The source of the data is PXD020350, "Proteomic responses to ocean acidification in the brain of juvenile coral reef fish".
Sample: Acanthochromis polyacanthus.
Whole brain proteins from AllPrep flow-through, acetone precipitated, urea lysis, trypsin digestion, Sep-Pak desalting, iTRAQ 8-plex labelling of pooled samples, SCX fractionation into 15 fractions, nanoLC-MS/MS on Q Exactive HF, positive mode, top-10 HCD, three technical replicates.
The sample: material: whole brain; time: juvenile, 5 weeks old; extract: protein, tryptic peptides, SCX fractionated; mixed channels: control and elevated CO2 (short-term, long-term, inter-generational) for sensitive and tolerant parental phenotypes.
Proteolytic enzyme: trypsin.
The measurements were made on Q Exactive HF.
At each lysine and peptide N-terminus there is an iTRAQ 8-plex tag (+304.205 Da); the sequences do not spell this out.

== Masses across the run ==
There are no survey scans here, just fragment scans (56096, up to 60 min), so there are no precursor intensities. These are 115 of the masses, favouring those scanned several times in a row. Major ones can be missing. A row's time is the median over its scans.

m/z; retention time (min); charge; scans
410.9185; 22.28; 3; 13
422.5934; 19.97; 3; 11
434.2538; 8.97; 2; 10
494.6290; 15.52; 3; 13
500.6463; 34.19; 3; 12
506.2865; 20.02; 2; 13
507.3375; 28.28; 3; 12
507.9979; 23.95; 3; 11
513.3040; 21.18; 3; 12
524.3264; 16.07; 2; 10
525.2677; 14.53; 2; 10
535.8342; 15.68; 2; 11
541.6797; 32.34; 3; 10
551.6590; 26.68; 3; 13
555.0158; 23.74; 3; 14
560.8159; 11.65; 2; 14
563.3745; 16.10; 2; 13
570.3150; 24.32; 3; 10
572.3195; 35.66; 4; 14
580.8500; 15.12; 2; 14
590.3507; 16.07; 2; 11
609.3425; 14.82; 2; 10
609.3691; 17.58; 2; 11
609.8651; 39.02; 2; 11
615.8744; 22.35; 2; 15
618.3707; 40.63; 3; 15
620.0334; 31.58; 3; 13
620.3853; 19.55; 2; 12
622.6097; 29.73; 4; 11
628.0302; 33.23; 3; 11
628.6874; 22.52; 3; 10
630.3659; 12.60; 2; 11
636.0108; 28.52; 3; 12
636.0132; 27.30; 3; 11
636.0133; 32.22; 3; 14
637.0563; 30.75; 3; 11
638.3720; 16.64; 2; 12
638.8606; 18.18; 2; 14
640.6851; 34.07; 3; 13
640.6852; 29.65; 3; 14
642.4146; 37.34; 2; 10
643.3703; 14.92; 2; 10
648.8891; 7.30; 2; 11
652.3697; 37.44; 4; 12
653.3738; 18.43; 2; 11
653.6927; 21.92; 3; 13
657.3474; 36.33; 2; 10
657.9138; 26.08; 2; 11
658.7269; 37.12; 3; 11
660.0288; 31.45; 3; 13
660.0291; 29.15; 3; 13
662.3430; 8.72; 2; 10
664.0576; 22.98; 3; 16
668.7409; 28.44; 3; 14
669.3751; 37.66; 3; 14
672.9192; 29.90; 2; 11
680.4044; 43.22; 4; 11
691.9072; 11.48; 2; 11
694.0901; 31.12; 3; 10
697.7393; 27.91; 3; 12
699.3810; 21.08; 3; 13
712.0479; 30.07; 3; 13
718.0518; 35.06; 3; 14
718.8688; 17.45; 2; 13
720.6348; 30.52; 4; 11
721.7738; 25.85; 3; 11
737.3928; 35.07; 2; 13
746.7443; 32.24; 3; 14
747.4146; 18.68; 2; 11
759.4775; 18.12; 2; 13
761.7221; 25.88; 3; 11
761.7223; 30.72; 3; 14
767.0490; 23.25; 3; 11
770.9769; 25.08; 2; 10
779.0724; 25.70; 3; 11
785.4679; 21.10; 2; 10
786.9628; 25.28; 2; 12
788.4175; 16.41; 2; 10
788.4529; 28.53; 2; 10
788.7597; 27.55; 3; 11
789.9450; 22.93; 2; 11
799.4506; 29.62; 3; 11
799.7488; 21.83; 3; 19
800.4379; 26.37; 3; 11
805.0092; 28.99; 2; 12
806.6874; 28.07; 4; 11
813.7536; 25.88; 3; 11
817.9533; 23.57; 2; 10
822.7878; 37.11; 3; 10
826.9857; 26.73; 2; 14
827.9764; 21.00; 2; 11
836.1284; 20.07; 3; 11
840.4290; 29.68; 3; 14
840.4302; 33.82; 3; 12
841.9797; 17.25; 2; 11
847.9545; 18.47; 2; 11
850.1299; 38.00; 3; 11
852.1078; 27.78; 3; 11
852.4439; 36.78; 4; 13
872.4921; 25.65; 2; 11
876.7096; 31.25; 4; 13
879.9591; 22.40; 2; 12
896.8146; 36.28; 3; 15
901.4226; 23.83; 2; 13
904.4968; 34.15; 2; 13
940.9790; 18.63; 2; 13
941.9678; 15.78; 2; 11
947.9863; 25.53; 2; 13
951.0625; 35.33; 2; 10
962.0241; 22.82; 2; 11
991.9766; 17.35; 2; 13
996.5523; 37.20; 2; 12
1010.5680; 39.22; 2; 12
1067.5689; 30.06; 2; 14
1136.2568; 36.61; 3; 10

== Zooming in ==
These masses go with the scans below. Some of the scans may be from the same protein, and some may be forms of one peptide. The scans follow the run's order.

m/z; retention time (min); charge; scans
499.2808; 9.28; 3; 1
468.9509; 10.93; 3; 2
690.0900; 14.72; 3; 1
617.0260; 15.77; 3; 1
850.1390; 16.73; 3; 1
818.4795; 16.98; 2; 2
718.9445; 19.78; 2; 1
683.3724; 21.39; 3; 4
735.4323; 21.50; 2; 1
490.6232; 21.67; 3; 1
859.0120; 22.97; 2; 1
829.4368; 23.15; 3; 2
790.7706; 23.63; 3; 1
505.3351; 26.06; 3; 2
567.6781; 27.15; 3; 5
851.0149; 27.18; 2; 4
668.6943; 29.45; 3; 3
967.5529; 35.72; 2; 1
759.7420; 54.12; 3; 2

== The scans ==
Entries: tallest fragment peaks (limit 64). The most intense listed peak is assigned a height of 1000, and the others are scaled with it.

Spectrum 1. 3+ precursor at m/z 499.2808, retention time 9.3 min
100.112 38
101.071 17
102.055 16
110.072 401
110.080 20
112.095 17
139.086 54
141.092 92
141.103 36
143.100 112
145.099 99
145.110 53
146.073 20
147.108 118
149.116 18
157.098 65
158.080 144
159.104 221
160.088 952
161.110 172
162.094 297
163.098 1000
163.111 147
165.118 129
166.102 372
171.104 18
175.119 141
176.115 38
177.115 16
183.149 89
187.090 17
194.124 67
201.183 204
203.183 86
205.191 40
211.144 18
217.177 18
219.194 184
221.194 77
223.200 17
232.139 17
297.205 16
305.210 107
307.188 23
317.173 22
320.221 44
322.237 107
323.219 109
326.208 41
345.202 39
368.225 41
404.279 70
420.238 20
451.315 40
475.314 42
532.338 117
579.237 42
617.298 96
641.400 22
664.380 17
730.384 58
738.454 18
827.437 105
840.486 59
Ranking:
- VAGHPLAQNER (0.90)
Protein: Sorting nexin-3 (A0A3Q1G7C7)
Annotated peaks:
100.112 38 ?
101.071 17 imm(Q)
102.055 16 imm(E)
110.072 401 imm(H)
110.080 20 ?
112.095 17 ?
139.086 54 ?
141.092 92 ?
141.103 36 ?
143.100 112 ?
145.099 99 ?
145.110 53 ?
146.073 20 ?
147.108 118 ?
149.116 18 ?
157.098 65 ?
158.080 144 ?
159.104 221 ?
160.088 952 ?
161.110 172 ?
162.094 297 ?
163.098 1000 ?
163.111 147 ?
165.118 129 ?
166.102 372 ?
171.104 18 ?
175.119 141 y1
176.115 38 ?
177.115 16 ?
183.149 89 ?
187.090 17 ?
194.124 67 ?
201.183 204 ?
203.183 86 ?
205.191 40 ?
211.144 18 ?
217.177 18 ?
219.194 184 ?
221.194 77 ?
223.200 17 ?
232.139 17 ?
297.205 16 ?
305.210 107 cleaved tag
307.188 23 ?
317.173 22 ?
320.221 44 ?
322.237 107 ?
323.219 109 ?
326.208 41 ?
345.202 39 ?
368.225 41 ?
404.279 70 b1
420.238 20 ?
451.315 40 ?
475.314 42 b2
532.338 117 b3
579.237 42 ?
617.298 96 y5
641.400 22 ?
664.380 17 ?
730.384 58 y6
738.454 18 ?
827.437 105 y7
840.486 59 ?

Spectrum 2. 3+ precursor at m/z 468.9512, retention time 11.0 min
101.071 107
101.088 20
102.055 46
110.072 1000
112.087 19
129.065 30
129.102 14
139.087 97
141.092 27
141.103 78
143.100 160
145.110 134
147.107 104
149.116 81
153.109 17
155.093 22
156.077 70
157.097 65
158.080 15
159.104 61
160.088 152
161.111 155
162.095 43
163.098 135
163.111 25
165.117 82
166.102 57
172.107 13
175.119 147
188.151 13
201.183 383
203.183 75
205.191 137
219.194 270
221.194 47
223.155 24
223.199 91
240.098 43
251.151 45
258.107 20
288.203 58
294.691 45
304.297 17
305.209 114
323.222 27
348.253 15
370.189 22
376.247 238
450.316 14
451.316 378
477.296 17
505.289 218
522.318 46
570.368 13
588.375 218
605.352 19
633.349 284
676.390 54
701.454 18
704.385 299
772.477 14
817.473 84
Ranking: none found

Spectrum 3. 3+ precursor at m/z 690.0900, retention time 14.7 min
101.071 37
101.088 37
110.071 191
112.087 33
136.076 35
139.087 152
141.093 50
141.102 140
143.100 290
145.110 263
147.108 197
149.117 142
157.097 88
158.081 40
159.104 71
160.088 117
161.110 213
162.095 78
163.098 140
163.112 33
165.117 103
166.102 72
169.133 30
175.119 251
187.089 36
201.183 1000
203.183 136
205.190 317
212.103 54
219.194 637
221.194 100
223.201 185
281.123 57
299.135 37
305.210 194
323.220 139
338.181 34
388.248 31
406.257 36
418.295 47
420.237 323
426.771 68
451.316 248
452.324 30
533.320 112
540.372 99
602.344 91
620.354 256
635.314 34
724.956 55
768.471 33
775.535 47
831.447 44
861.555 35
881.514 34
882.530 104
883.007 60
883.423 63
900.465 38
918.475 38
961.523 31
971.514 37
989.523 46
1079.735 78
Ranking:
- DLSPNSAPVKK (0.99)
Protein: Hemoglobin embryonic subunit alpha-like (A0A3Q1HT96) (or a close relative)
Annotated peaks:
101.071 37 ?
101.088 37 ?
110.071 191 ?
112.087 33 ?
136.076 35 ?
139.087 152 ?
141.093 50 ?
141.102 140 ?
143.100 290 ?
145.110 263 ?
147.108 197 ?
149.117 142 ?
157.097 88 ?
158.081 40 ?
159.104 71 ?
160.088 117 ?
161.110 213 ?
162.095 78 ?
163.098 140 ?
163.112 33 ?
165.117 103 ?
166.102 72 ?
169.133 30 ?
175.119 251 ?
187.089 36 ?
201.183 1000 ?
203.183 136 ?
205.190 317 ?
212.103 54 ?
219.194 637 ?
221.194 100 ?
223.201 185 ?
281.123 57 ?
299.135 37 ?
305.210 194 cleaved tag
323.220 139 ?
338.181 34 ?
388.248 31 ?
406.257 36 ?
418.295 47 ?
420.237 323 b1
426.771 68 ?
451.316 248 y1
452.324 30 ?
533.320 112 b2
540.372 99 y4++
602.344 91 b3-H2O
620.354 256 b3
635.314 34 ?
724.956 55 y8++
768.471 33 y9++
775.535 47 ?
831.447 44 b5
861.555 35 ?
881.514 34 ?
882.530 104 ?
883.007 60 ?
883.423 63 ?
900.465 38 b6-H2O
918.475 38 b6
961.523 31 a7
971.514 37 b7-H2O
989.523 46 b7
1079.735 78 y4

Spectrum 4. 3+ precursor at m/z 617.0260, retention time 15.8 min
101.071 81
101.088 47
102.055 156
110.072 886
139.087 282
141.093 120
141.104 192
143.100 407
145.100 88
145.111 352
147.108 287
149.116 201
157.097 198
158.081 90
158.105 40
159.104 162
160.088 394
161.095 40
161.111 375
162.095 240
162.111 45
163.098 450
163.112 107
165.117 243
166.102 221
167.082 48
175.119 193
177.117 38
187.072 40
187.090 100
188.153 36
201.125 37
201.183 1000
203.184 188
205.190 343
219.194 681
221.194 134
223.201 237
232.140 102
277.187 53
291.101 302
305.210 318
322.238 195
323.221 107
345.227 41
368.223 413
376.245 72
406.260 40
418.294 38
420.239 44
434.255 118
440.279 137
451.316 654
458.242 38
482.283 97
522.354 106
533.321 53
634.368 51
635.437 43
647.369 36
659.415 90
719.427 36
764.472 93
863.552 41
Ranking:
- EVTHSGAVEALK (0.99)
Protein: Disks large homolog 1 (A0A3Q1G5J8)
Annotated peaks:
101.071 81 ?
101.088 47 ?
102.055 156 imm(E)
110.072 886 imm(H)
139.087 282 ?
141.093 120 ?
141.104 192 ?
143.100 407 ?
145.100 88 ?
145.111 352 ?
147.108 287 ?
149.116 201 ?
157.097 198 ?
158.081 90 ?
158.105 40 ?
159.104 162 ?
160.088 394 ?
161.095 40 ?
161.111 375 ?
162.095 240 ?
162.111 45 ?
163.098 450 ?
163.112 107 ?
165.117 243 ?
166.102 221 ?
167.082 48 ?
175.119 193 ?
177.117 38 ?
187.072 40 ?
187.090 100 ?
188.153 36 ?
201.125 37 ?
201.183 1000 ?
203.184 188 ?
205.190 343 ?
219.194 681 ?
221.194 134 ?
223.201 237 ?
232.140 102 ?
277.187 53 ?
291.101 302 ?
305.210 318 cleaved tag
322.238 195 ?
323.221 107 ?
345.227 41 ?
368.223 413 ?
376.245 72 ?
406.260 40 a1
418.294 38 ?
420.239 44 ?
434.255 118 b1
440.279 137 ?
451.316 654 y1
458.242 38 b6++
482.283 97 ?
522.354 106 ?
533.321 53 b2
634.368 51 b3
635.437 43 y3
647.369 36 ?
659.415 90 ?
719.427 36 ?
764.472 93 y4
863.552 41 y5

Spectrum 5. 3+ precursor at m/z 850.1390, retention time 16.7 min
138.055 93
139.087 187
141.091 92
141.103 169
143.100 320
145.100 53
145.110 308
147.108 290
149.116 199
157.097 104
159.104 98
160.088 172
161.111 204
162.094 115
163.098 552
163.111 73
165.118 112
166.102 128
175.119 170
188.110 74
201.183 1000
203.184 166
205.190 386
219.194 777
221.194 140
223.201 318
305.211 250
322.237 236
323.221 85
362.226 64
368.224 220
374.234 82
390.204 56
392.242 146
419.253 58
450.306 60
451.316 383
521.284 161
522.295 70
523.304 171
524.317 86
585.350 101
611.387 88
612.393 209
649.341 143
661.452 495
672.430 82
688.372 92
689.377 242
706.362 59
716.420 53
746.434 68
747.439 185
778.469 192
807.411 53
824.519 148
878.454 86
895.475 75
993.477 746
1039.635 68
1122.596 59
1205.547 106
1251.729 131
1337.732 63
Ranking:
- SEQGTADPDSKYPLK (0.99)
Protein: Density-regulated protein (A0A3Q1GK73)
Annotated peaks:
138.055 93 ?
139.087 187 ?
141.091 92 ?
141.103 169 ?
143.100 320 ?
145.100 53 ?
145.110 308 ?
147.108 290 ?
149.116 199 ?
157.097 104 ?
159.104 98 ?
160.088 172 ?
161.111 204 ?
162.094 115 ?
163.098 552 ?
163.111 73 ?
165.118 112 ?
166.102 128 ?
175.119 170 ?
188.110 74 ?
201.183 1000 ?
203.184 166 ?
205.190 386 ?
219.194 777 ?
221.194 140 ?
223.201 318 ?
305.211 250 cleaved tag
322.237 236 ?
323.221 85 ?
362.226 64 ?
368.224 220 ?
374.234 82 ?
390.204 56 ?
392.242 146 b1
419.253 58 ?
450.306 60 ?
451.316 383 y1
521.284 161 b2
522.295 70 ?
523.304 171 ?
524.317 86 ?
585.350 101 ?
611.387 88 ?
612.393 209 ?
649.341 143 b3
661.452 495 y3
672.430 82 y6++
688.372 92 ?
689.377 242 ?
706.362 59 b4
716.420 53 ?
746.434 68 ?
747.439 185 ?
778.469 192 y8++
807.411 53 b5
824.519 148 y4
878.454 86 b6
895.475 75 int(PDSKY)
993.477 746 b7
1039.635 68 ?
1122.596 59 ?
1205.547 106 b9
1251.729 131 ?
1337.732 63 ?

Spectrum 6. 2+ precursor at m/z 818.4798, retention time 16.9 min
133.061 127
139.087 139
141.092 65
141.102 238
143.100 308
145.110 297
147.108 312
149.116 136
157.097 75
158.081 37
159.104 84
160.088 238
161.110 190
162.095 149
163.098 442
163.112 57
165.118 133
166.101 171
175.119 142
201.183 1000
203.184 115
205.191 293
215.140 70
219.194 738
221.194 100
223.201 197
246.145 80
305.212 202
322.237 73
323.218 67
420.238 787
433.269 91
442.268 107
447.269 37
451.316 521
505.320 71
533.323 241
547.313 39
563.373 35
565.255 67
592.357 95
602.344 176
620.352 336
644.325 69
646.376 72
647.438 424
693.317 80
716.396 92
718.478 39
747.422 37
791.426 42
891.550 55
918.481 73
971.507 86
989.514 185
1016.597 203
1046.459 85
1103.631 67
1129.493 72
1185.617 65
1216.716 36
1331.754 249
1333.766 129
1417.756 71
Relative to scan 3, the neutral mass is about 432.30 Da lighter. Recurring here: that scan's b1, b2, b3, b6, b7 and y1. Moved by the same mass: that scan's y4 to 647.438 (y3 here).
Ranking:
- DLSPNSAPVK (0.99)
Protein: Hemoglobin embryonic subunit alpha-like (A0A3Q1HT96) (or a close relative)
Annotated peaks:
133.061 127 ?
139.087 139 ?
141.092 65 ?
141.102 238 ?
143.100 308 ?
145.110 297 ?
147.108 312 ?
149.116 136 ?
157.097 75 ?
158.081 37 ?
159.104 84 ?
160.088 238 ?
161.110 190 ?
162.095 149 ?
163.098 442 ?
163.112 57 ?
165.118 133 ?
166.101 171 ?
175.119 142 ?
201.183 1000 ?
203.184 115 ?
205.191 293 ?
215.140 70 ?
219.194 738 ?
221.194 100 ?
223.201 197 ?
246.145 80 ?
305.212 202 cleaved tag
322.237 73 ?
323.218 67 ?
420.238 787 b1
433.269 91 ?
442.268 107 ?
447.269 37 ?
451.316 521 y1
505.320 71 ?
533.323 241 b2
547.313 39 ?
563.373 35 ?
565.255 67 ?
592.357 95 a3
602.344 176 b3-H2O
620.352 336 b3
644.325 69 ?
646.376 72 ?
647.438 424 y3
693.317 80 ?
716.396 92 ?
718.478 39 y4
747.422 37 ?
791.426 42 ?
891.550 55 ?
918.481 73 b6
971.507 86 b7-H2O
989.514 185 b7
1016.597 203 y7
1046.459 85 ?
1103.631 67 y8
1129.493 72 ?
1185.617 65 ?
1216.716 36 y9
1331.754 249 ?
1333.766 129 ?
1417.756 71 ?

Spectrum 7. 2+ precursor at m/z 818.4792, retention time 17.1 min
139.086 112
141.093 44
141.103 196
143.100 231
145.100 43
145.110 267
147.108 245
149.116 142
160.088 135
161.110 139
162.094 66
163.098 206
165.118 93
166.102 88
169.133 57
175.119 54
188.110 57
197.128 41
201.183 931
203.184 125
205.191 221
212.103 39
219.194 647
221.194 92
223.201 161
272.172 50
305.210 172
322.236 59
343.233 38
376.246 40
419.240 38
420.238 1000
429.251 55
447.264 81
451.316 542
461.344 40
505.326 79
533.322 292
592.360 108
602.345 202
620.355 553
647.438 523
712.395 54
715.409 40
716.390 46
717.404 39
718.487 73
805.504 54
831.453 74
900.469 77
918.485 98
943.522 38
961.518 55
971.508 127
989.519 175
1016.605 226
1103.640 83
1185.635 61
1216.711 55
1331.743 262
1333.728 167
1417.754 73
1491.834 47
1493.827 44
Same precursor as scan 6 and at about the same time. Shared peaks include that scan's b6, b7, y1, y3, y4, y7, y8 and y9.
Ranking:
- DLSPNSAPVK (0.99)
Protein: Hemoglobin embryonic subunit alpha-like (A0A3Q1HT96) (or a close relative)
Annotated peaks:
139.086 112 ?
141.093 44 ?
141.103 196 ?
143.100 231 ?
145.100 43 ?
145.110 267 ?
147.108 245 ?
149.116 142 ?
160.088 135 ?
161.110 139 ?
162.094 66 ?
163.098 206 ?
165.118 93 ?
166.102 88 ?
169.133 57 int(PV-CO)
175.119 54 ?
188.110 57 ?
197.128 41 int(PV)
201.183 931 ?
203.184 125 ?
205.191 221 ?
212.103 39 int(PN)
219.194 647 ?
221.194 92 ?
223.201 161 ?
272.172 50 ?
305.210 172 cleaved tag
322.236 59 ?
343.233 38 ?
376.246 40 ?
419.240 38 ?
420.238 1000 b1
429.251 55 ?
447.264 81 ?
451.316 542 y1
461.344 40 ?
505.326 79 a2
533.322 292 b2
592.360 108 a3
602.345 202 b3-H2O
620.355 553 b3
647.438 523 y3
712.395 54 ?
715.409 40 ?
716.390 46 ?
717.404 39 b4
718.487 73 y4
805.504 54 y5
831.453 74 b5
900.469 77 b6-H2O
918.485 98 b6
943.522 38 ?
961.518 55 a7
971.508 127 b7-H2O
989.519 175 b7
1016.605 226 y7
1103.640 83 y8
1185.635 61 b9
1216.711 55 y9
1331.743 262 ?
1333.728 167 ?
1417.754 73 ?
1491.834 47 ?
1493.827 44 ?

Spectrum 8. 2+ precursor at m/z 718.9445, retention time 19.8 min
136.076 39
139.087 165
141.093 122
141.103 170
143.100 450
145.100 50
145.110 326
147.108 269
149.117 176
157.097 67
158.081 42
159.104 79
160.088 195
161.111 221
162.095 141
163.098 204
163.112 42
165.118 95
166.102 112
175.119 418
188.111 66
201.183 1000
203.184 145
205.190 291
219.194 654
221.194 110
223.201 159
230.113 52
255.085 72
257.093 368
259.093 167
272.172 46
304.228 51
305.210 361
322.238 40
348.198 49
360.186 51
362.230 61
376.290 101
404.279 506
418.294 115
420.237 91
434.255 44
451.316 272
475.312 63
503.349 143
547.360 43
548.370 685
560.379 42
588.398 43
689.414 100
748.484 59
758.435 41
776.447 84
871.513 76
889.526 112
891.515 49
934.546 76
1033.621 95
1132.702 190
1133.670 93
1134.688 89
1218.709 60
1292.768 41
Ranking:
- VVGESLPK (0.90)
Protein: Signal recognition particle subunit SRP72 (A0A3Q1GF18)
Annotated peaks:
136.076 39 ?
139.087 165 ?
141.093 122 ?
141.103 170 ?
143.100 450 ?
145.100 50 ?
145.110 326 ?
147.108 269 ?
149.117 176 ?
157.097 67 ?
158.081 42 ?
159.104 79 ?
160.088 195 ?
161.111 221 ?
162.095 141 ?
163.098 204 ?
163.112 42 ?
165.118 95 ?
166.102 112 ?
175.119 418 ?
188.111 66 ?
201.183 1000 ?
203.184 145 ?
205.190 291 ?
219.194 654 ?
221.194 110 ?
223.201 159 ?
230.113 52 ?
255.085 72 ?
257.093 368 ?
259.093 167 ?
272.172 46 ?
304.228 51 ?
305.210 361 cleaved tag
322.238 40 ?
348.198 49 ?
360.186 51 ?
362.230 61 ?
376.290 101 a1
404.279 506 b1
418.294 115 ?
420.237 91 ?
434.255 44 ?
451.316 272 y1
475.312 63 ?
503.349 143 b2
547.360 43 ?
548.370 685 y2
560.379 42 b3
588.398 43 ?
689.414 100 b4
748.484 59 y4
758.435 41 b5-H2O
776.447 84 b5
871.513 76 b6-H2O
889.526 112 b6
891.515 49 ?
934.546 76 y6
1033.621 95 y7
1132.702 190 ?
1133.670 93 ?
1134.688 89 ?
1218.709 60 ?
1292.768 41 ?

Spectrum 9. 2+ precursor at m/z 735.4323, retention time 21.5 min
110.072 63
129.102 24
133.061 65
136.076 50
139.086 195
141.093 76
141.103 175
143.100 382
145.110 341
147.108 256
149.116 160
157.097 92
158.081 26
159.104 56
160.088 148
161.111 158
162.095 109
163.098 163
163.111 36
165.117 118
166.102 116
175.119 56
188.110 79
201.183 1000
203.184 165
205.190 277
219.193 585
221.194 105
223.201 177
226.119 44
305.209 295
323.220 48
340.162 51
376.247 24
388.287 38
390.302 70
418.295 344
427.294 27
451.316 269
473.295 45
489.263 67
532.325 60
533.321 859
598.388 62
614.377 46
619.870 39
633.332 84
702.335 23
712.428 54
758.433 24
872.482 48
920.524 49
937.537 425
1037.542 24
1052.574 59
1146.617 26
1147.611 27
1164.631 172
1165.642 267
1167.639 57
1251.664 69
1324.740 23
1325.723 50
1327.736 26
Ranking:
- IDPQNFK (0.99)
Protein: Hemoglobin embryonic subunit alpha-like (A0A3Q1HT96) (or a close relative)
Annotated peaks:
110.072 63 ?
129.102 24 ?
133.061 65 ?
136.076 50 ?
139.086 195 ?
141.093 76 ?
141.103 175 ?
143.100 382 ?
145.110 341 ?
147.108 256 ?
149.116 160 ?
157.097 92 ?
158.081 26 ?
159.104 56 ?
160.088 148 ?
161.111 158 ?
162.095 109 ?
163.098 163 ?
163.111 36 ?
165.117 118 ?
166.102 116 ?
175.119 56 ?
188.110 79 ?
201.183 1000 ?
203.184 165 ?
205.190 277 ?
219.193 585 ?
221.194 105 ?
223.201 177 ?
226.119 44 ?
305.209 295 cleaved tag
323.220 48 ?
340.162 51 int(PQN)
376.247 24 ?
388.287 38 ?
390.302 70 a1
418.295 344 b1
427.294 27 ?
451.316 269 y1
473.295 45 ?
489.263 67 ?
532.325 60 ?
533.321 859 b2
598.388 62 y2
614.377 46 ?
619.870 39 ?
633.332 84 ?
702.335 23 ?
712.428 54 y3
758.433 24 b4
872.482 48 b5
920.524 49 ?
937.537 425 y5
1037.542 24 ?
1052.574 59 y6
1146.617 26 ?
1147.611 27 ?
1164.631 172 ?
1165.642 267 ?
1167.639 57 ?
1251.664 69 ?
1324.740 23 ?
1325.723 50 ?
1327.736 26 ?

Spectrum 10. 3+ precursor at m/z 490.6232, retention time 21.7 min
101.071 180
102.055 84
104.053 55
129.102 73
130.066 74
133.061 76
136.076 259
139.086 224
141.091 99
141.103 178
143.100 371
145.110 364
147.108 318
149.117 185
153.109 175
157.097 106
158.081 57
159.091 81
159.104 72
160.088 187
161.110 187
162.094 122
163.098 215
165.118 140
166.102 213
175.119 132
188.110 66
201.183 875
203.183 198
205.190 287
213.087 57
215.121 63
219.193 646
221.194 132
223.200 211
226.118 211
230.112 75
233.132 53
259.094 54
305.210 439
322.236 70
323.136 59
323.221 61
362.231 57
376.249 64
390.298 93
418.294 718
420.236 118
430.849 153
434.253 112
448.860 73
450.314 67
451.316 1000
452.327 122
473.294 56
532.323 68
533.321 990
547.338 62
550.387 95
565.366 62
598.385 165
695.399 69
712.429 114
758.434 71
The same neutral mass as scan 9, in a different charge state and at about the same time. The peaks in common include scan 9's b1, b2, b4, y1, y2 and y3.
Ranking:
- IDPQNFK (0.99)
Protein: Hemoglobin embryonic subunit alpha-like (A0A3Q1HT96) (or a close relative)
Annotated peaks:
101.071 180 imm(Q)
102.055 84 ?
104.053 55 ?
129.102 73 ?
130.066 74 ?
133.061 76 ?
136.076 259 ?
139.086 224 ?
141.091 99 ?
141.103 178 ?
143.100 371 ?
145.110 364 ?
147.108 318 ?
149.117 185 ?
153.109 175 ?
157.097 106 ?
158.081 57 ?
159.091 81 ?
159.104 72 ?
160.088 187 ?
161.110 187 ?
162.094 122 ?
163.098 215 ?
165.118 140 ?
166.102 213 ?
175.119 132 ?
188.110 66 ?
201.183 875 ?
203.183 198 ?
205.190 287 ?
213.087 57 ?
215.121 63 ?
219.193 646 ?
221.194 132 ?
223.200 211 ?
226.118 211 ?
230.112 75 ?
233.132 53 ?
259.094 54 ?
305.210 439 cleaved tag
322.236 70 ?
323.136 59 ?
323.221 61 ?
362.231 57 ?
376.249 64 ?
390.298 93 a1
418.294 718 b1
420.236 118 ?
430.849 153 ?
434.253 112 ?
448.860 73 ?
450.314 67 ?
451.316 1000 y1
452.327 122 ?
473.294 56 ?
532.323 68 ?
533.321 990 b2
547.338 62 ?
550.387 95 ?
565.366 62 ?
598.385 165 y2
695.399 69 y3-NH3
712.429 114 y3
758.434 71 b4

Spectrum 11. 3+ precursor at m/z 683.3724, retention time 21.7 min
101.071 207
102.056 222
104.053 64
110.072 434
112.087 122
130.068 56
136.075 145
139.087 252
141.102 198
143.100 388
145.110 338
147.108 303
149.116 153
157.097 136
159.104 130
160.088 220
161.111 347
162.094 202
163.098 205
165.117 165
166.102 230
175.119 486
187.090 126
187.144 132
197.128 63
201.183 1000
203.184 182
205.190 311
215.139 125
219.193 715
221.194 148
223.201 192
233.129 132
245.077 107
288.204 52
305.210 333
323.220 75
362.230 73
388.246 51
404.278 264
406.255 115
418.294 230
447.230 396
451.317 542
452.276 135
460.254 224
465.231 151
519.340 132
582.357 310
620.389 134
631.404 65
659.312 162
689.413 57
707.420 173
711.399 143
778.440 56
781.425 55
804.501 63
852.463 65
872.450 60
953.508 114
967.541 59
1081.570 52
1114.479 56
Ranking: no confident match

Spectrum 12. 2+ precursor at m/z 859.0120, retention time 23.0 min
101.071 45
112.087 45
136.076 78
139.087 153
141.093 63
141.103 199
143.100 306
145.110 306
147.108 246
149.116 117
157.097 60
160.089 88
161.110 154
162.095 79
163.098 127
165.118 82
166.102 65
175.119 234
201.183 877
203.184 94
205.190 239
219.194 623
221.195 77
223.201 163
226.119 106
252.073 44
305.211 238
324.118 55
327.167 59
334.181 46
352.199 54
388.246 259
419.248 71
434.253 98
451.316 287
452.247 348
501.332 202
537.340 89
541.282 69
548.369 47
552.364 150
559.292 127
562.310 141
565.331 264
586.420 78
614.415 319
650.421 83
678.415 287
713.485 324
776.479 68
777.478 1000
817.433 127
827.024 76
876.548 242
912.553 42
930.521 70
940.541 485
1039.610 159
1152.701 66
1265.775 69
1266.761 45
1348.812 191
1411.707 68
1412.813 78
Ranking:
- M[+15.9949]LIVYPQTK (0.99)
Protein: Hemoglobin embryonic subunit alpha-like (A0A3Q1HT96) (or a close relative)
Annotated peaks:
101.071 45 imm(Q)
112.087 45 ?
136.076 78 imm(Y)
139.087 153 ?
141.093 63 ?
141.103 199 ?
143.100 306 ?
145.110 306 ?
147.108 246 ?
149.116 117 ?
157.097 60 ?
160.089 88 ?
161.110 154 ?
162.095 79 ?
163.098 127 ?
165.118 82 ?
166.102 65 ?
175.119 234 ?
201.183 877 ?
203.184 94 ?
205.190 239 ?
219.194 623 ?
221.195 77 ?
223.201 163 ?
226.119 106 ?
252.073 44 ?
305.211 238 cleaved tag
324.118 55 ?
327.167 59 int(PQT)
334.181 46 ?
352.199 54 ?
388.246 259 ?
419.248 71 ?
434.253 98 ?
451.316 287 y1
452.247 348 b1
501.332 202 b2-CH4SO
537.340 89 a2
541.282 69 ?
548.369 47 ?
552.364 150 y2
559.292 127 ?
562.310 141 ?
565.331 264 b2
586.420 78 ?
614.415 319 b3-CH4SO
650.421 83 a3
678.415 287 b3
713.485 324 b4-CH4SO
776.479 68 ?
777.478 1000 b4
817.433 127 ?
827.024 76 ?
876.548 242 b5-CH4SO
912.553 42 a5
930.521 70 ?
940.541 485 b5
1039.610 159 y6
1152.701 66 y7
1265.775 69 y8
1266.761 45 ?
1348.812 191 ?
1411.707 68 ?
1412.813 78 ?

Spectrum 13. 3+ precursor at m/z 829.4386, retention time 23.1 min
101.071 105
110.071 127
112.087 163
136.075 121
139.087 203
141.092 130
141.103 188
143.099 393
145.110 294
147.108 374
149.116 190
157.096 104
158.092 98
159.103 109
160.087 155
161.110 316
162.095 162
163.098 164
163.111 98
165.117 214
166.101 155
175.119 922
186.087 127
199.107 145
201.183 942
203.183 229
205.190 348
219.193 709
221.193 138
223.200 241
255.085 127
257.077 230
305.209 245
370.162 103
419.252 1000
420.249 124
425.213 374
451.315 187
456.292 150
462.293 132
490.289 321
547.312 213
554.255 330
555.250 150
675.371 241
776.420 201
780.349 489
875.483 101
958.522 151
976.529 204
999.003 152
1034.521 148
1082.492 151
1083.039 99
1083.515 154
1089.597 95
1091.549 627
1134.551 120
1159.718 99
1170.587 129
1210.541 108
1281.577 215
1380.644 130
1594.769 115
Ranking:
- NAGQTVTIVAQYRPEEYSR (0.99)
Protein: Disks large homolog 1 (A0A3Q1G5J8)
Annotated peaks:
101.071 105 imm(Q)
110.071 127 ?
112.087 163 imm(R-NH3)
136.075 121 imm(Y)
139.087 203 ?
141.092 130 ?
141.103 188 ?
143.099 393 ?
145.110 294 ?
147.108 374 ?
149.116 190 ?
157.096 104 ?
158.092 98 y1-NH3
159.103 109 ?
160.087 155 ?
161.110 316 ?
162.095 162 ?
163.098 164 ?
163.111 98 ?
165.117 214 ?
166.101 155 ?
175.119 922 y1
186.087 127 ?
199.107 145 ?
201.183 942 ?
203.183 229 ?
205.190 348 ?
219.193 709 ?
221.193 138 ?
223.200 241 ?
255.085 127 ?
257.077 230 ?
305.209 245 cleaved tag
370.162 103 ?
419.252 1000 b1
420.249 124 ?
425.213 374 y3
451.315 187 ?
456.292 150 ?
462.293 132 a2
490.289 321 b2
547.312 213 b3
554.255 330 y4
555.250 150 ?
675.371 241 b4
776.420 201 b5
780.349 489 y6
875.483 101 b6
958.522 151 b7-H2O
976.529 204 b7
999.003 152 y17++
1034.521 148 y18++
1082.492 151 y8-NH3
1083.039 99 ?
1083.515 154 ?
1089.597 95 ?
1091.549 627 ?
1134.551 120 ?
1159.718 99 ?
1170.587 129 ?
1210.541 108 y9-NH3
1281.577 215 y10-NH3
1380.644 130 y11-NH3
1594.769 115 y13-NH3

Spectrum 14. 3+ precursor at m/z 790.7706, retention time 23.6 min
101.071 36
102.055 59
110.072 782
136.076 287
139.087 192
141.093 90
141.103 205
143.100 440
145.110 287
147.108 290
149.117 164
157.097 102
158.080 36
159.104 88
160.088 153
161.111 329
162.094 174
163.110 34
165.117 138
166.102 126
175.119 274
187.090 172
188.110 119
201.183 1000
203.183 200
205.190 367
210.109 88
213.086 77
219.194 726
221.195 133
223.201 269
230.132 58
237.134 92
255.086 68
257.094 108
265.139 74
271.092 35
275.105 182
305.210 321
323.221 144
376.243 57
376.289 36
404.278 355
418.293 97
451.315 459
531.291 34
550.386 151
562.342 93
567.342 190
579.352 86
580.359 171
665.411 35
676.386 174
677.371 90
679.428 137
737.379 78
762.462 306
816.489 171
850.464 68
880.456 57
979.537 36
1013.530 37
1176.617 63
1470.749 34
Ranking: none found

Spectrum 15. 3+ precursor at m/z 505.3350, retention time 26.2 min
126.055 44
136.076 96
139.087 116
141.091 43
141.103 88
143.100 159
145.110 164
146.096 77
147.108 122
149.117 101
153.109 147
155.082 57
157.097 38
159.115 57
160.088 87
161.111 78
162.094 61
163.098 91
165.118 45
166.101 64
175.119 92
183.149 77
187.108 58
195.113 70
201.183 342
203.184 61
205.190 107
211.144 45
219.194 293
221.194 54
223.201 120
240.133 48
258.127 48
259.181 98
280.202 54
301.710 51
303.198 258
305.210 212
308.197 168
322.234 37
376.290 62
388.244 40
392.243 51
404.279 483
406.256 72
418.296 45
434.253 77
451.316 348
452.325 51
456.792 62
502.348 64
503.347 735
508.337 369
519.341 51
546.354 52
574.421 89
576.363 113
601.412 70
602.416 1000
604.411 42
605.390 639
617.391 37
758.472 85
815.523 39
Ranking:
- VVVPPLPGK (0.99)
Protein: Sorting nexin-3 (A0A3Q1G7C7)
Annotated peaks:
126.055 44 ?
136.076 96 ?
139.087 116 ?
141.091 43 ?
141.103 88 ?
143.100 159 ?
145.110 164 ?
146.096 77 ?
147.108 122 ?
149.117 101 ?
153.109 147 ?
155.082 57 int(PG)
157.097 38 ?
159.115 57 ?
160.088 87 ?
161.111 78 ?
162.094 61 ?
163.098 91 ?
165.118 45 ?
166.101 64 ?
175.119 92 ?
183.149 77 int(PL-CO)
187.108 58 ?
195.113 70 int(PP)
201.183 342 ?
203.184 61 ?
205.190 107 ?
211.144 45 int(PL)
219.194 293 ?
221.194 54 ?
223.201 120 ?
240.133 48 ?
258.127 48 ?
259.181 98 ?
280.202 54 ?
301.710 51 ?
303.198 258 y3++
305.210 212 cleaved tag
308.197 168 int(PPL)
322.234 37 ?
376.290 62 ?
388.244 40 ?
392.243 51 ?
404.279 483 b1
406.256 72 ?
418.296 45 ?
434.253 77 ?
451.316 348 y1
452.325 51 ?
456.792 62 y6++
502.348 64 ?
503.347 735 b2
508.337 369 y2
519.341 51 ?
546.354 52 ?
574.421 89 a3
576.363 113 ?
601.412 70 ?
602.416 1000 b3
604.411 42 ?
605.390 639 y3
617.391 37 ?
758.472 85 ?
815.523 39 y5

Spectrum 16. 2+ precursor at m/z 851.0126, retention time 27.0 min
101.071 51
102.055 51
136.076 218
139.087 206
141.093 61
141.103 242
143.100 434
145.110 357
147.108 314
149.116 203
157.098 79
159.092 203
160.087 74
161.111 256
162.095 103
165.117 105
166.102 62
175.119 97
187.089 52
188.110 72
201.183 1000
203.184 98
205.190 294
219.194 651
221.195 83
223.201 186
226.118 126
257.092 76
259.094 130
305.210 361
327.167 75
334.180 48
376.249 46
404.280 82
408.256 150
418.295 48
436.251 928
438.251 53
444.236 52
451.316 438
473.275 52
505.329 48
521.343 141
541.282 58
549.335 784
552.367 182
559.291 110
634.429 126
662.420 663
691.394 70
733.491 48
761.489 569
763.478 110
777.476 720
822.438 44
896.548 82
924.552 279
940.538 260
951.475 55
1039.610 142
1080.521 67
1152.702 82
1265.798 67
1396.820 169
Against scan 12, the neutral mass is about 16.00 Da lighter. The peaks in common include that scan's y1, y2, y6 and y7. Moved by the same mass: that scan's b1 to 436.251, b2 to 549.335, b3 to 662.420, b4 to 761.489, b5 to 924.552.
Ranking:
- MLIVYPQTK (0.99)
Protein: Hemoglobin embryonic subunit alpha-like (A0A3Q1HT96) (or a close relative)
Annotated peaks:
101.071 51 imm(Q)
102.055 51 ?
136.076 218 imm(Y)
139.087 206 ?
141.093 61 ?
141.103 242 ?
143.100 434 ?
145.110 357 ?
147.108 314 ?
149.116 203 ?
157.098 79 ?
159.092 203 ?
160.087 74 ?
161.111 256 ?
162.095 103 ?
165.117 105 ?
166.102 62 ?
175.119 97 ?
187.089 52 ?
188.110 72 ?
201.183 1000 ?
203.184 98 ?
205.190 294 ?
219.194 651 ?
221.195 83 ?
223.201 186 ?
226.118 126 int(PQ)
257.092 76 ?
259.094 130 ?
305.210 361 cleaved tag
327.167 75 int(PQT)
334.180 48 ?
376.249 46 ?
404.280 82 ?
408.256 150 a1
418.295 48 ?
436.251 928 b1
438.251 53 ?
444.236 52 ?
451.316 438 y1
473.275 52 int(IVYP)
505.329 48 ?
521.343 141 a2
541.282 58 ?
549.335 784 b2
552.367 182 y2
559.291 110 ?
634.429 126 a3
662.420 663 b3
691.394 70 ?
733.491 48 a4
761.489 569 b4
763.478 110 ?
777.476 720 y4
822.438 44 ?
896.548 82 ?
924.552 279 b5
940.538 260 y5
951.475 55 ?
1039.610 142 y6
1080.521 67 ?
1152.702 82 y7
1265.798 67 ?
1396.820 169 ?

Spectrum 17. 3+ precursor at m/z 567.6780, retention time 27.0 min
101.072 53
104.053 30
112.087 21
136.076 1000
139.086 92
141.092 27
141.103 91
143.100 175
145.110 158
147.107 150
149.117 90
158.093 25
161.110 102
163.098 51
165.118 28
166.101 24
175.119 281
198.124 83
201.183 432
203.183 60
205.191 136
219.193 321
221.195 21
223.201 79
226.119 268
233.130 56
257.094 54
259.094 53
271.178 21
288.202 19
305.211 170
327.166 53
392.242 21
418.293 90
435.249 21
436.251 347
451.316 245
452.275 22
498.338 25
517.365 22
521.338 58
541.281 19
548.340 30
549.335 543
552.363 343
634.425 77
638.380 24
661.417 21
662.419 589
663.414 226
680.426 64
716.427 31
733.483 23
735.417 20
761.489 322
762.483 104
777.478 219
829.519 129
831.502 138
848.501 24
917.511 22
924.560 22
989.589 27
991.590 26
Same neutral mass as scan 16, at another charge and at about the same time. Shared peaks include that scan's b1, b2, b3, b4, b5, y1, y2 and y4.
Ranking:
- MLIVYPQTK (0.99)
Protein: Hemoglobin embryonic subunit alpha-like (A0A3Q1HT96) (or a close relative)
Annotated peaks:
101.072 53 imm(Q)
104.053 30 imm(M)
112.087 21 ?
136.076 1000 imm(Y)
139.086 92 ?
141.092 27 ?
141.103 91 ?
143.100 175 ?
145.110 158 ?
147.107 150 ?
149.117 90 ?
158.093 25 ?
161.110 102 ?
163.098 51 ?
165.118 28 ?
166.101 24 ?
175.119 281 ?
198.124 83 int(PQ-CO)
201.183 432 ?
203.183 60 ?
205.191 136 ?
219.193 321 ?
221.195 21 ?
223.201 79 ?
226.119 268 int(PQ)
233.130 56 ?
257.094 54 ?
259.094 53 ?
271.178 21 ?
288.202 19 ?
305.211 170 cleaved tag
327.166 53 int(PQT)
392.242 21 ?
418.293 90 ?
435.249 21 ?
436.251 347 b1
451.316 245 y1
452.275 22 ?
498.338 25 ?
517.365 22 ?
521.338 58 a2
541.281 19 ?
548.340 30 ?
549.335 543 b2
552.363 343 y2
634.425 77 a3
638.380 24 ?
661.417 21 ?
662.419 589 b3
663.414 226 ?
680.426 64 y3
716.427 31 ?
733.483 23 ?
735.417 20 ?
761.489 322 b4
762.483 104 ?
777.478 219 y4
829.519 129 ?
831.502 138 ?
848.501 24 ?
917.511 22 ?
924.560 22 b5
989.589 27 ?
991.590 26 ?

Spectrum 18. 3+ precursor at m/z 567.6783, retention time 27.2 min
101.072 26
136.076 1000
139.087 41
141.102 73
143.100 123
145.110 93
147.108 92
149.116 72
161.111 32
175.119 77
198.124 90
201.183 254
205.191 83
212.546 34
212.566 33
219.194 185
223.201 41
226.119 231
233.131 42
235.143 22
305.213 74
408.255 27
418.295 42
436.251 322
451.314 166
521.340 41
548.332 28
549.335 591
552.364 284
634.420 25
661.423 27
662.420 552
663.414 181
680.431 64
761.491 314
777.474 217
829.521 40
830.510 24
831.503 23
The same precursor as scan 17 and at about the same time. Shared peaks include that scan's b1, b2, b3, b4, y1, y2 and y4.
Ranking:
- MLIVYPQTK (0.99)
Protein: Hemoglobin embryonic subunit alpha-like (A0A3Q1HT96) (or a close relative)
Annotated peaks:
101.072 26 imm(Q)
136.076 1000 imm(Y)
139.087 41 ?
141.102 73 ?
143.100 123 ?
145.110 93 ?
147.108 92 ?
149.116 72 ?
161.111 32 ?
175.119 77 ?
198.124 90 int(PQ-CO)
201.183 254 ?
205.191 83 ?
212.546 34 ?
212.566 33 ?
219.194 185 ?
223.201 41 ?
226.119 231 int(PQ)
233.131 42 ?
235.143 22 ?
305.213 74 cleaved tag
408.255 27 a1
418.295 42 ?
436.251 322 b1
451.314 166 y1
521.340 41 a2
548.332 28 ?
549.335 591 b2
552.364 284 y2
634.420 25 a3
661.423 27 ?
662.420 552 b3
663.414 181 ?
680.431 64 ?
761.491 314 b4
777.474 217 y4
829.521 40 ?
830.510 24 ?
831.503 23 ?

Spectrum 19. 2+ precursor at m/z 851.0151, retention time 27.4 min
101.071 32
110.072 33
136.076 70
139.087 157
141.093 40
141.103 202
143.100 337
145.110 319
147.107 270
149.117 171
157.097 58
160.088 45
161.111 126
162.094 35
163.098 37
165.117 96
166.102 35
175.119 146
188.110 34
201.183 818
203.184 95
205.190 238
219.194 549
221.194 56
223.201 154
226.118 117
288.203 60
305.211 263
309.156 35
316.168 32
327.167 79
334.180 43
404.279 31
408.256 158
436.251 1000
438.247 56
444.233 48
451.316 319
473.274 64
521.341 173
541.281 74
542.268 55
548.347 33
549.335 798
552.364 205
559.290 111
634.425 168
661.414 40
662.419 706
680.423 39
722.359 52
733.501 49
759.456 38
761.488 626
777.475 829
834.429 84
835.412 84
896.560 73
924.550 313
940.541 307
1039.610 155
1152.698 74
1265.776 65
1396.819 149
The same neutral mass as scan 18, in a different charge state and at about the same time. The peaks in common include that scan's b1, b2, b3, b4, y1, y2 and y4.
Ranking:
- MLIVYPQTK (0.99)
Protein: Hemoglobin embryonic subunit alpha-like (A0A3Q1HT96) (or a close relative)
Annotated peaks:
101.071 32 imm(Q)
110.072 33 ?
136.076 70 imm(Y)
139.087 157 ?
141.093 40 ?
141.103 202 ?
143.100 337 ?
145.110 319 ?
147.107 270 ?
149.117 171 ?
157.097 58 ?
160.088 45 ?
161.111 126 ?
162.094 35 ?
163.098 37 ?
165.117 96 ?
166.102 35 ?
175.119 146 ?
188.110 34 ?
201.183 818 ?
203.184 95 ?
205.190 238 ?
219.194 549 ?
221.194 56 ?
223.201 154 ?
226.118 117 int(PQ)
288.203 60 ?
305.211 263 cleaved tag
309.156 35 int(PQT-H2O)
316.168 32 ?
327.167 79 int(PQT)
334.180 43 ?
404.279 31 ?
408.256 158 a1
436.251 1000 b1
438.247 56 ?
444.233 48 ?
451.316 319 y1
473.274 64 int(IVYP)
521.341 173 a2
541.281 74 ?
542.268 55 ?
548.347 33 ?
549.335 798 b2
552.364 205 y2
559.290 111 ?
634.425 168 a3
661.414 40 ?
662.419 706 b3
680.423 39 y3
722.359 52 ?
733.501 49 ?
759.456 38 ?
761.488 626 b4
777.475 829 y4
834.429 84 ?
835.412 84 ?
896.560 73 a5
924.550 313 b5
940.541 307 y5
1039.610 155 y6
1152.698 74 y7
1265.776 65 y8
1396.819 149 ?

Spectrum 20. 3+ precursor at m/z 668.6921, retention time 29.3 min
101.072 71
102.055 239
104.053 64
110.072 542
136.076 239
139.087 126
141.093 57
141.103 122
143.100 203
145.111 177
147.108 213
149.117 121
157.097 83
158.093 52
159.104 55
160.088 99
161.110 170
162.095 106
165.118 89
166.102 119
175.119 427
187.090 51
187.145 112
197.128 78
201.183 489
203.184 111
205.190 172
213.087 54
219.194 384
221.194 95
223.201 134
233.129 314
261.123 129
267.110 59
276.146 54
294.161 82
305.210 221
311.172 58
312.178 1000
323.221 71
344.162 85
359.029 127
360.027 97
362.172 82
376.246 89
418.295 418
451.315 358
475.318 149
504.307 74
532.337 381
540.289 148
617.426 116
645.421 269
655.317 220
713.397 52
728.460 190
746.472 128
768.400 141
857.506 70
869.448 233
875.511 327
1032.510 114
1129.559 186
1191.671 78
Ranking:
- LGGLTEPYTIDIDHR (0.99)
Protein: Contactin associated protein 2b (A0A3Q1FR60)
Annotated peaks:
101.072 71 ?
102.055 239 imm(E)
104.053 64 ?
110.072 542 imm(H)
136.076 239 imm(Y)
139.087 126 ?
141.093 57 ?
141.103 122 ?
143.100 203 ?
145.111 177 ?
147.108 213 ?
149.117 121 ?
157.097 83 ?
158.093 52 y1-NH3
159.104 55 ?
160.088 99 ?
161.110 170 ?
162.095 106 ?
165.118 89 ?
166.102 119 ?
175.119 427 y1
187.090 51 ?
187.145 112 ?
197.128 78 ?
201.183 489 ?
203.184 111 ?
205.190 172 ?
213.087 54 ?
219.194 384 ?
221.194 95 ?
223.201 134 ?
233.129 314 int(PY-CO)
261.123 129 int(PY)
267.110 59 ?
276.146 54 ?
294.161 82 ?
305.210 221 cleaved tag
311.172 58 ?
312.178 1000 y2
323.221 71 ?
344.162 85 int(PYT-H2O)
359.029 127 ?
360.027 97 ?
362.172 82 int(PYT)
376.246 89 ?
418.295 418 b1
451.315 358 ?
475.318 149 b2
504.307 74 ?
532.337 381 b3
540.289 148 y4
617.426 116 a4
645.421 269 b4
655.317 220 y5
713.397 52 ?
728.460 190 b5-H2O
746.472 128 b5
768.400 141 y6
857.506 70 b6-H2O
869.448 233 y7
875.511 327 b6
1032.510 114 y8
1129.559 186 y9
1191.671 78 ?

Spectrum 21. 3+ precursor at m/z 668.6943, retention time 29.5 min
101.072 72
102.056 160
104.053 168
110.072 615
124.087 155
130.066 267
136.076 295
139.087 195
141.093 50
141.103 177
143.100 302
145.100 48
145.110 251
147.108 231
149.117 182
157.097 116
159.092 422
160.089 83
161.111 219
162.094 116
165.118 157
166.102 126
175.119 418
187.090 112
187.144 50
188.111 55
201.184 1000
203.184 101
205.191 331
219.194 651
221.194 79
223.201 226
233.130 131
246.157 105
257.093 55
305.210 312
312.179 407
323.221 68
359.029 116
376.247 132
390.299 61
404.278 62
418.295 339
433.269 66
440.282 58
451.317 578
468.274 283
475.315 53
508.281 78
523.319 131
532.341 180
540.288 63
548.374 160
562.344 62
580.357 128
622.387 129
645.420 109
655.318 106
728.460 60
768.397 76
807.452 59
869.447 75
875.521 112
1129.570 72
Same precursor as scan 20 and at about the same time. The peaks in common include that scan's b6, y1, y2, y4, y5, y6, y7 and y9.
Ranking:
- LGGLTEPYTIDIDHR (0.99)
Protein: Contactin associated protein 2b (A0A3Q1FR60)
Annotated peaks:
101.072 72 ?
102.056 160 imm(E)
104.053 168 ?
110.072 615 imm(H)
124.087 155 ?
130.066 267 ?
136.076 295 imm(Y)
139.087 195 ?
141.093 50 ?
141.103 177 ?
143.100 302 ?
145.100 48 ?
145.110 251 ?
147.108 231 ?
149.117 182 ?
157.097 116 ?
159.092 422 ?
160.089 83 ?
161.111 219 ?
162.094 116 ?
165.118 157 ?
166.102 126 ?
175.119 418 y1
187.090 112 ?
187.144 50 ?
188.111 55 ?
201.184 1000 ?
203.184 101 ?
205.191 331 ?
219.194 651 ?
221.194 79 ?
223.201 226 ?
233.130 131 ?
246.157 105 ?
257.093 55 ?
305.210 312 cleaved tag
312.179 407 y2
323.221 68 ?
359.029 116 ?
376.247 132 ?
390.299 61 a1
404.278 62 ?
418.295 339 b1
433.269 66 ?
440.282 58 ?
451.317 578 ?
468.274 283 ?
475.315 53 b2
508.281 78 ?
523.319 131 ?
532.341 180 b3
540.288 63 y4
548.374 160 ?
562.344 62 ?
580.357 128 ?
622.387 129 ?
645.420 109 b4
655.318 106 y5
728.460 60 b5-H2O
768.397 76 y6
807.452 59 ?
869.447 75 y7
875.521 112 b6
1129.570 72 y9

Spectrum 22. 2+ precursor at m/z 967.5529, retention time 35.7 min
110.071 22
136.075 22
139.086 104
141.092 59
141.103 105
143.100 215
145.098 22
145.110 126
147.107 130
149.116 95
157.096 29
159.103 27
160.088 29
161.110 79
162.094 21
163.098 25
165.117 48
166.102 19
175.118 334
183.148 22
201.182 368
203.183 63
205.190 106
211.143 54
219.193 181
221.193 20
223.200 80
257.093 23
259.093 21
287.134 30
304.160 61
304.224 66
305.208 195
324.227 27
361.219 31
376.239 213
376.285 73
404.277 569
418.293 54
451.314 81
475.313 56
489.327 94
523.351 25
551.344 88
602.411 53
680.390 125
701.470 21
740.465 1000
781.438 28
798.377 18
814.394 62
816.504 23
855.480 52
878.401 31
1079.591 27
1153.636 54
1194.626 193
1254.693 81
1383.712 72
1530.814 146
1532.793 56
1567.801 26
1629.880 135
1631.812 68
Ranking:
- VFETGQIDPILIER (0.90)
Protein: Contactin associated protein 2b (A0A3Q1FR60)
Annotated peaks:
110.071 22 ?
136.075 22 ?
139.086 104 ?
141.092 59 ?
141.103 105 ?
143.100 215 ?
145.098 22 ?
145.110 126 ?
147.107 130 ?
149.116 95 ?
157.096 29 ?
159.103 27 ?
160.088 29 ?
161.110 79 ?
162.094 21 ?
163.098 25 ?
165.117 48 ?
166.102 19 ?
175.118 334 y1
183.148 22 int(PI-CO)
201.182 368 ?
203.183 63 ?
205.190 106 ?
211.143 54 int(PI)
219.193 181 ?
221.193 20 ?
223.200 80 ?
257.093 23 ?
259.093 21 ?
287.134 30 y2-NH3
304.160 61 y2
304.224 66 ?
305.208 195 cleaved tag
324.227 27 int(PIL)
361.219 31 ?
376.239 213 ?
376.285 73 a1
404.277 569 b1
418.293 54 ?
451.314 81 ?
475.313 56 ?
489.327 94 ?
523.351 25 a2
551.344 88 b2
602.411 53 ?
680.390 125 b3
701.470 21 ?
740.465 1000 y6
781.438 28 b4
798.377 18 ?
814.394 62 ?
816.504 23 ?
855.480 52 y7
878.401 31 ?
1079.591 27 b7
1153.636 54 y10
1194.626 193 b8
1254.693 81 y11
1383.712 72 ?
1530.814 146 y13
1532.793 56 ?
1567.801 26 ?
1629.880 135 ?
1631.812 68 ?

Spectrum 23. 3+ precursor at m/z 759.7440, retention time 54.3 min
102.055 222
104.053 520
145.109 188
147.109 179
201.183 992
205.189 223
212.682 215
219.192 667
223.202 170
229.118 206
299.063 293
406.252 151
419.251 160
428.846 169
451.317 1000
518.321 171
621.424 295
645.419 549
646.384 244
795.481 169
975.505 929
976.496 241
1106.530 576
Ranking: unidentified

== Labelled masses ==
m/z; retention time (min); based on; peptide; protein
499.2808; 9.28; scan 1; VAGHPLAQNER; Sorting nexin-3 (A0A3Q1G7C7)
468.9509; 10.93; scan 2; unassigned; -
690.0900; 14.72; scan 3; DLSPNSAPVKK; Hemoglobin embryonic subunit alpha-like (A0A3Q1HT96) (or a close relative)
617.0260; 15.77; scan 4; EVTHSGAVEALK; Disks large homolog 1 (A0A3Q1G5J8)
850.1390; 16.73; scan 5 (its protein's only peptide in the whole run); SEQGTADPDSKYPLK; Density-regulated protein (A0A3Q1GK73) (rests on one peptide)
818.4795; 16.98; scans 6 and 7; DLSPNSAPVK; Hemoglobin embryonic subunit alpha-like (A0A3Q1HT96) (or a close relative)
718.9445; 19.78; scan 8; VVGESLPK; Signal recognition particle subunit SRP72 (A0A3Q1GF18)
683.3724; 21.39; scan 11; unassigned; -
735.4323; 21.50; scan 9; IDPQNFK; Hemoglobin embryonic subunit alpha-like (A0A3Q1HT96) (or a close relative)
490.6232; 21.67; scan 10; IDPQNFK; Hemoglobin embryonic subunit alpha-like (A0A3Q1HT96) (or a close relative)
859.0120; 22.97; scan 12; M[+15.9949]LIVYPQTK; Hemoglobin embryonic subunit alpha-like (A0A3Q1HT96) (or a close relative)
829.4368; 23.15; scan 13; NAGQTVTIVAQYRPEEYSR; Disks large homolog 1 (A0A3Q1G5J8)
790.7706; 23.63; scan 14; unassigned; -
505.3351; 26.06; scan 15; VVVPPLPGK; Sorting nexin-3 (A0A3Q1G7C7)
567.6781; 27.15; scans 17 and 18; MLIVYPQTK; Hemoglobin embryonic subunit alpha-like (A0A3Q1HT96) (or a close relative)
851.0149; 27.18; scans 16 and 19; MLIVYPQTK; Hemoglobin embryonic subunit alpha-like (A0A3Q1HT96) (or a close relative)
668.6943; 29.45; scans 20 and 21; LGGLTEPYTIDIDHR; Contactin associated protein 2b (A0A3Q1FR60)
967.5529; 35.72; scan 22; VFETGQIDPILIER; Contactin associated protein 2b (A0A3Q1FR60)
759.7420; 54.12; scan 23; unassigned; -

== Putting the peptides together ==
- Scans 1 and 15: 2 peptides of Sorting nexin-3 (A0A3Q1G7C7). These scans cover residues 87-95 and 129-139 of its 162 residues.
- Scans 3, 6, 7, 9, 10, 12, 16, 17, 18 and 19: 4 peptides of Hemoglobin embryonic subunit alpha-like (A0A3Q1HT96). These scans cover residues 34-42, 50-60 and 96-102 of its 152 residues.
- Scans 4 and 13: 2 peptides of Disks large homolog 1 (A0A3Q1G5J8). These scans cover residues 469-480 and 721-739 of its 1072 residues.
- Scans 20, 21 and 22: 2 peptides of Contactin associated protein 2b (A0A3Q1FR60). These scans cover residues 294-308 and 360-373 of its 529 residues.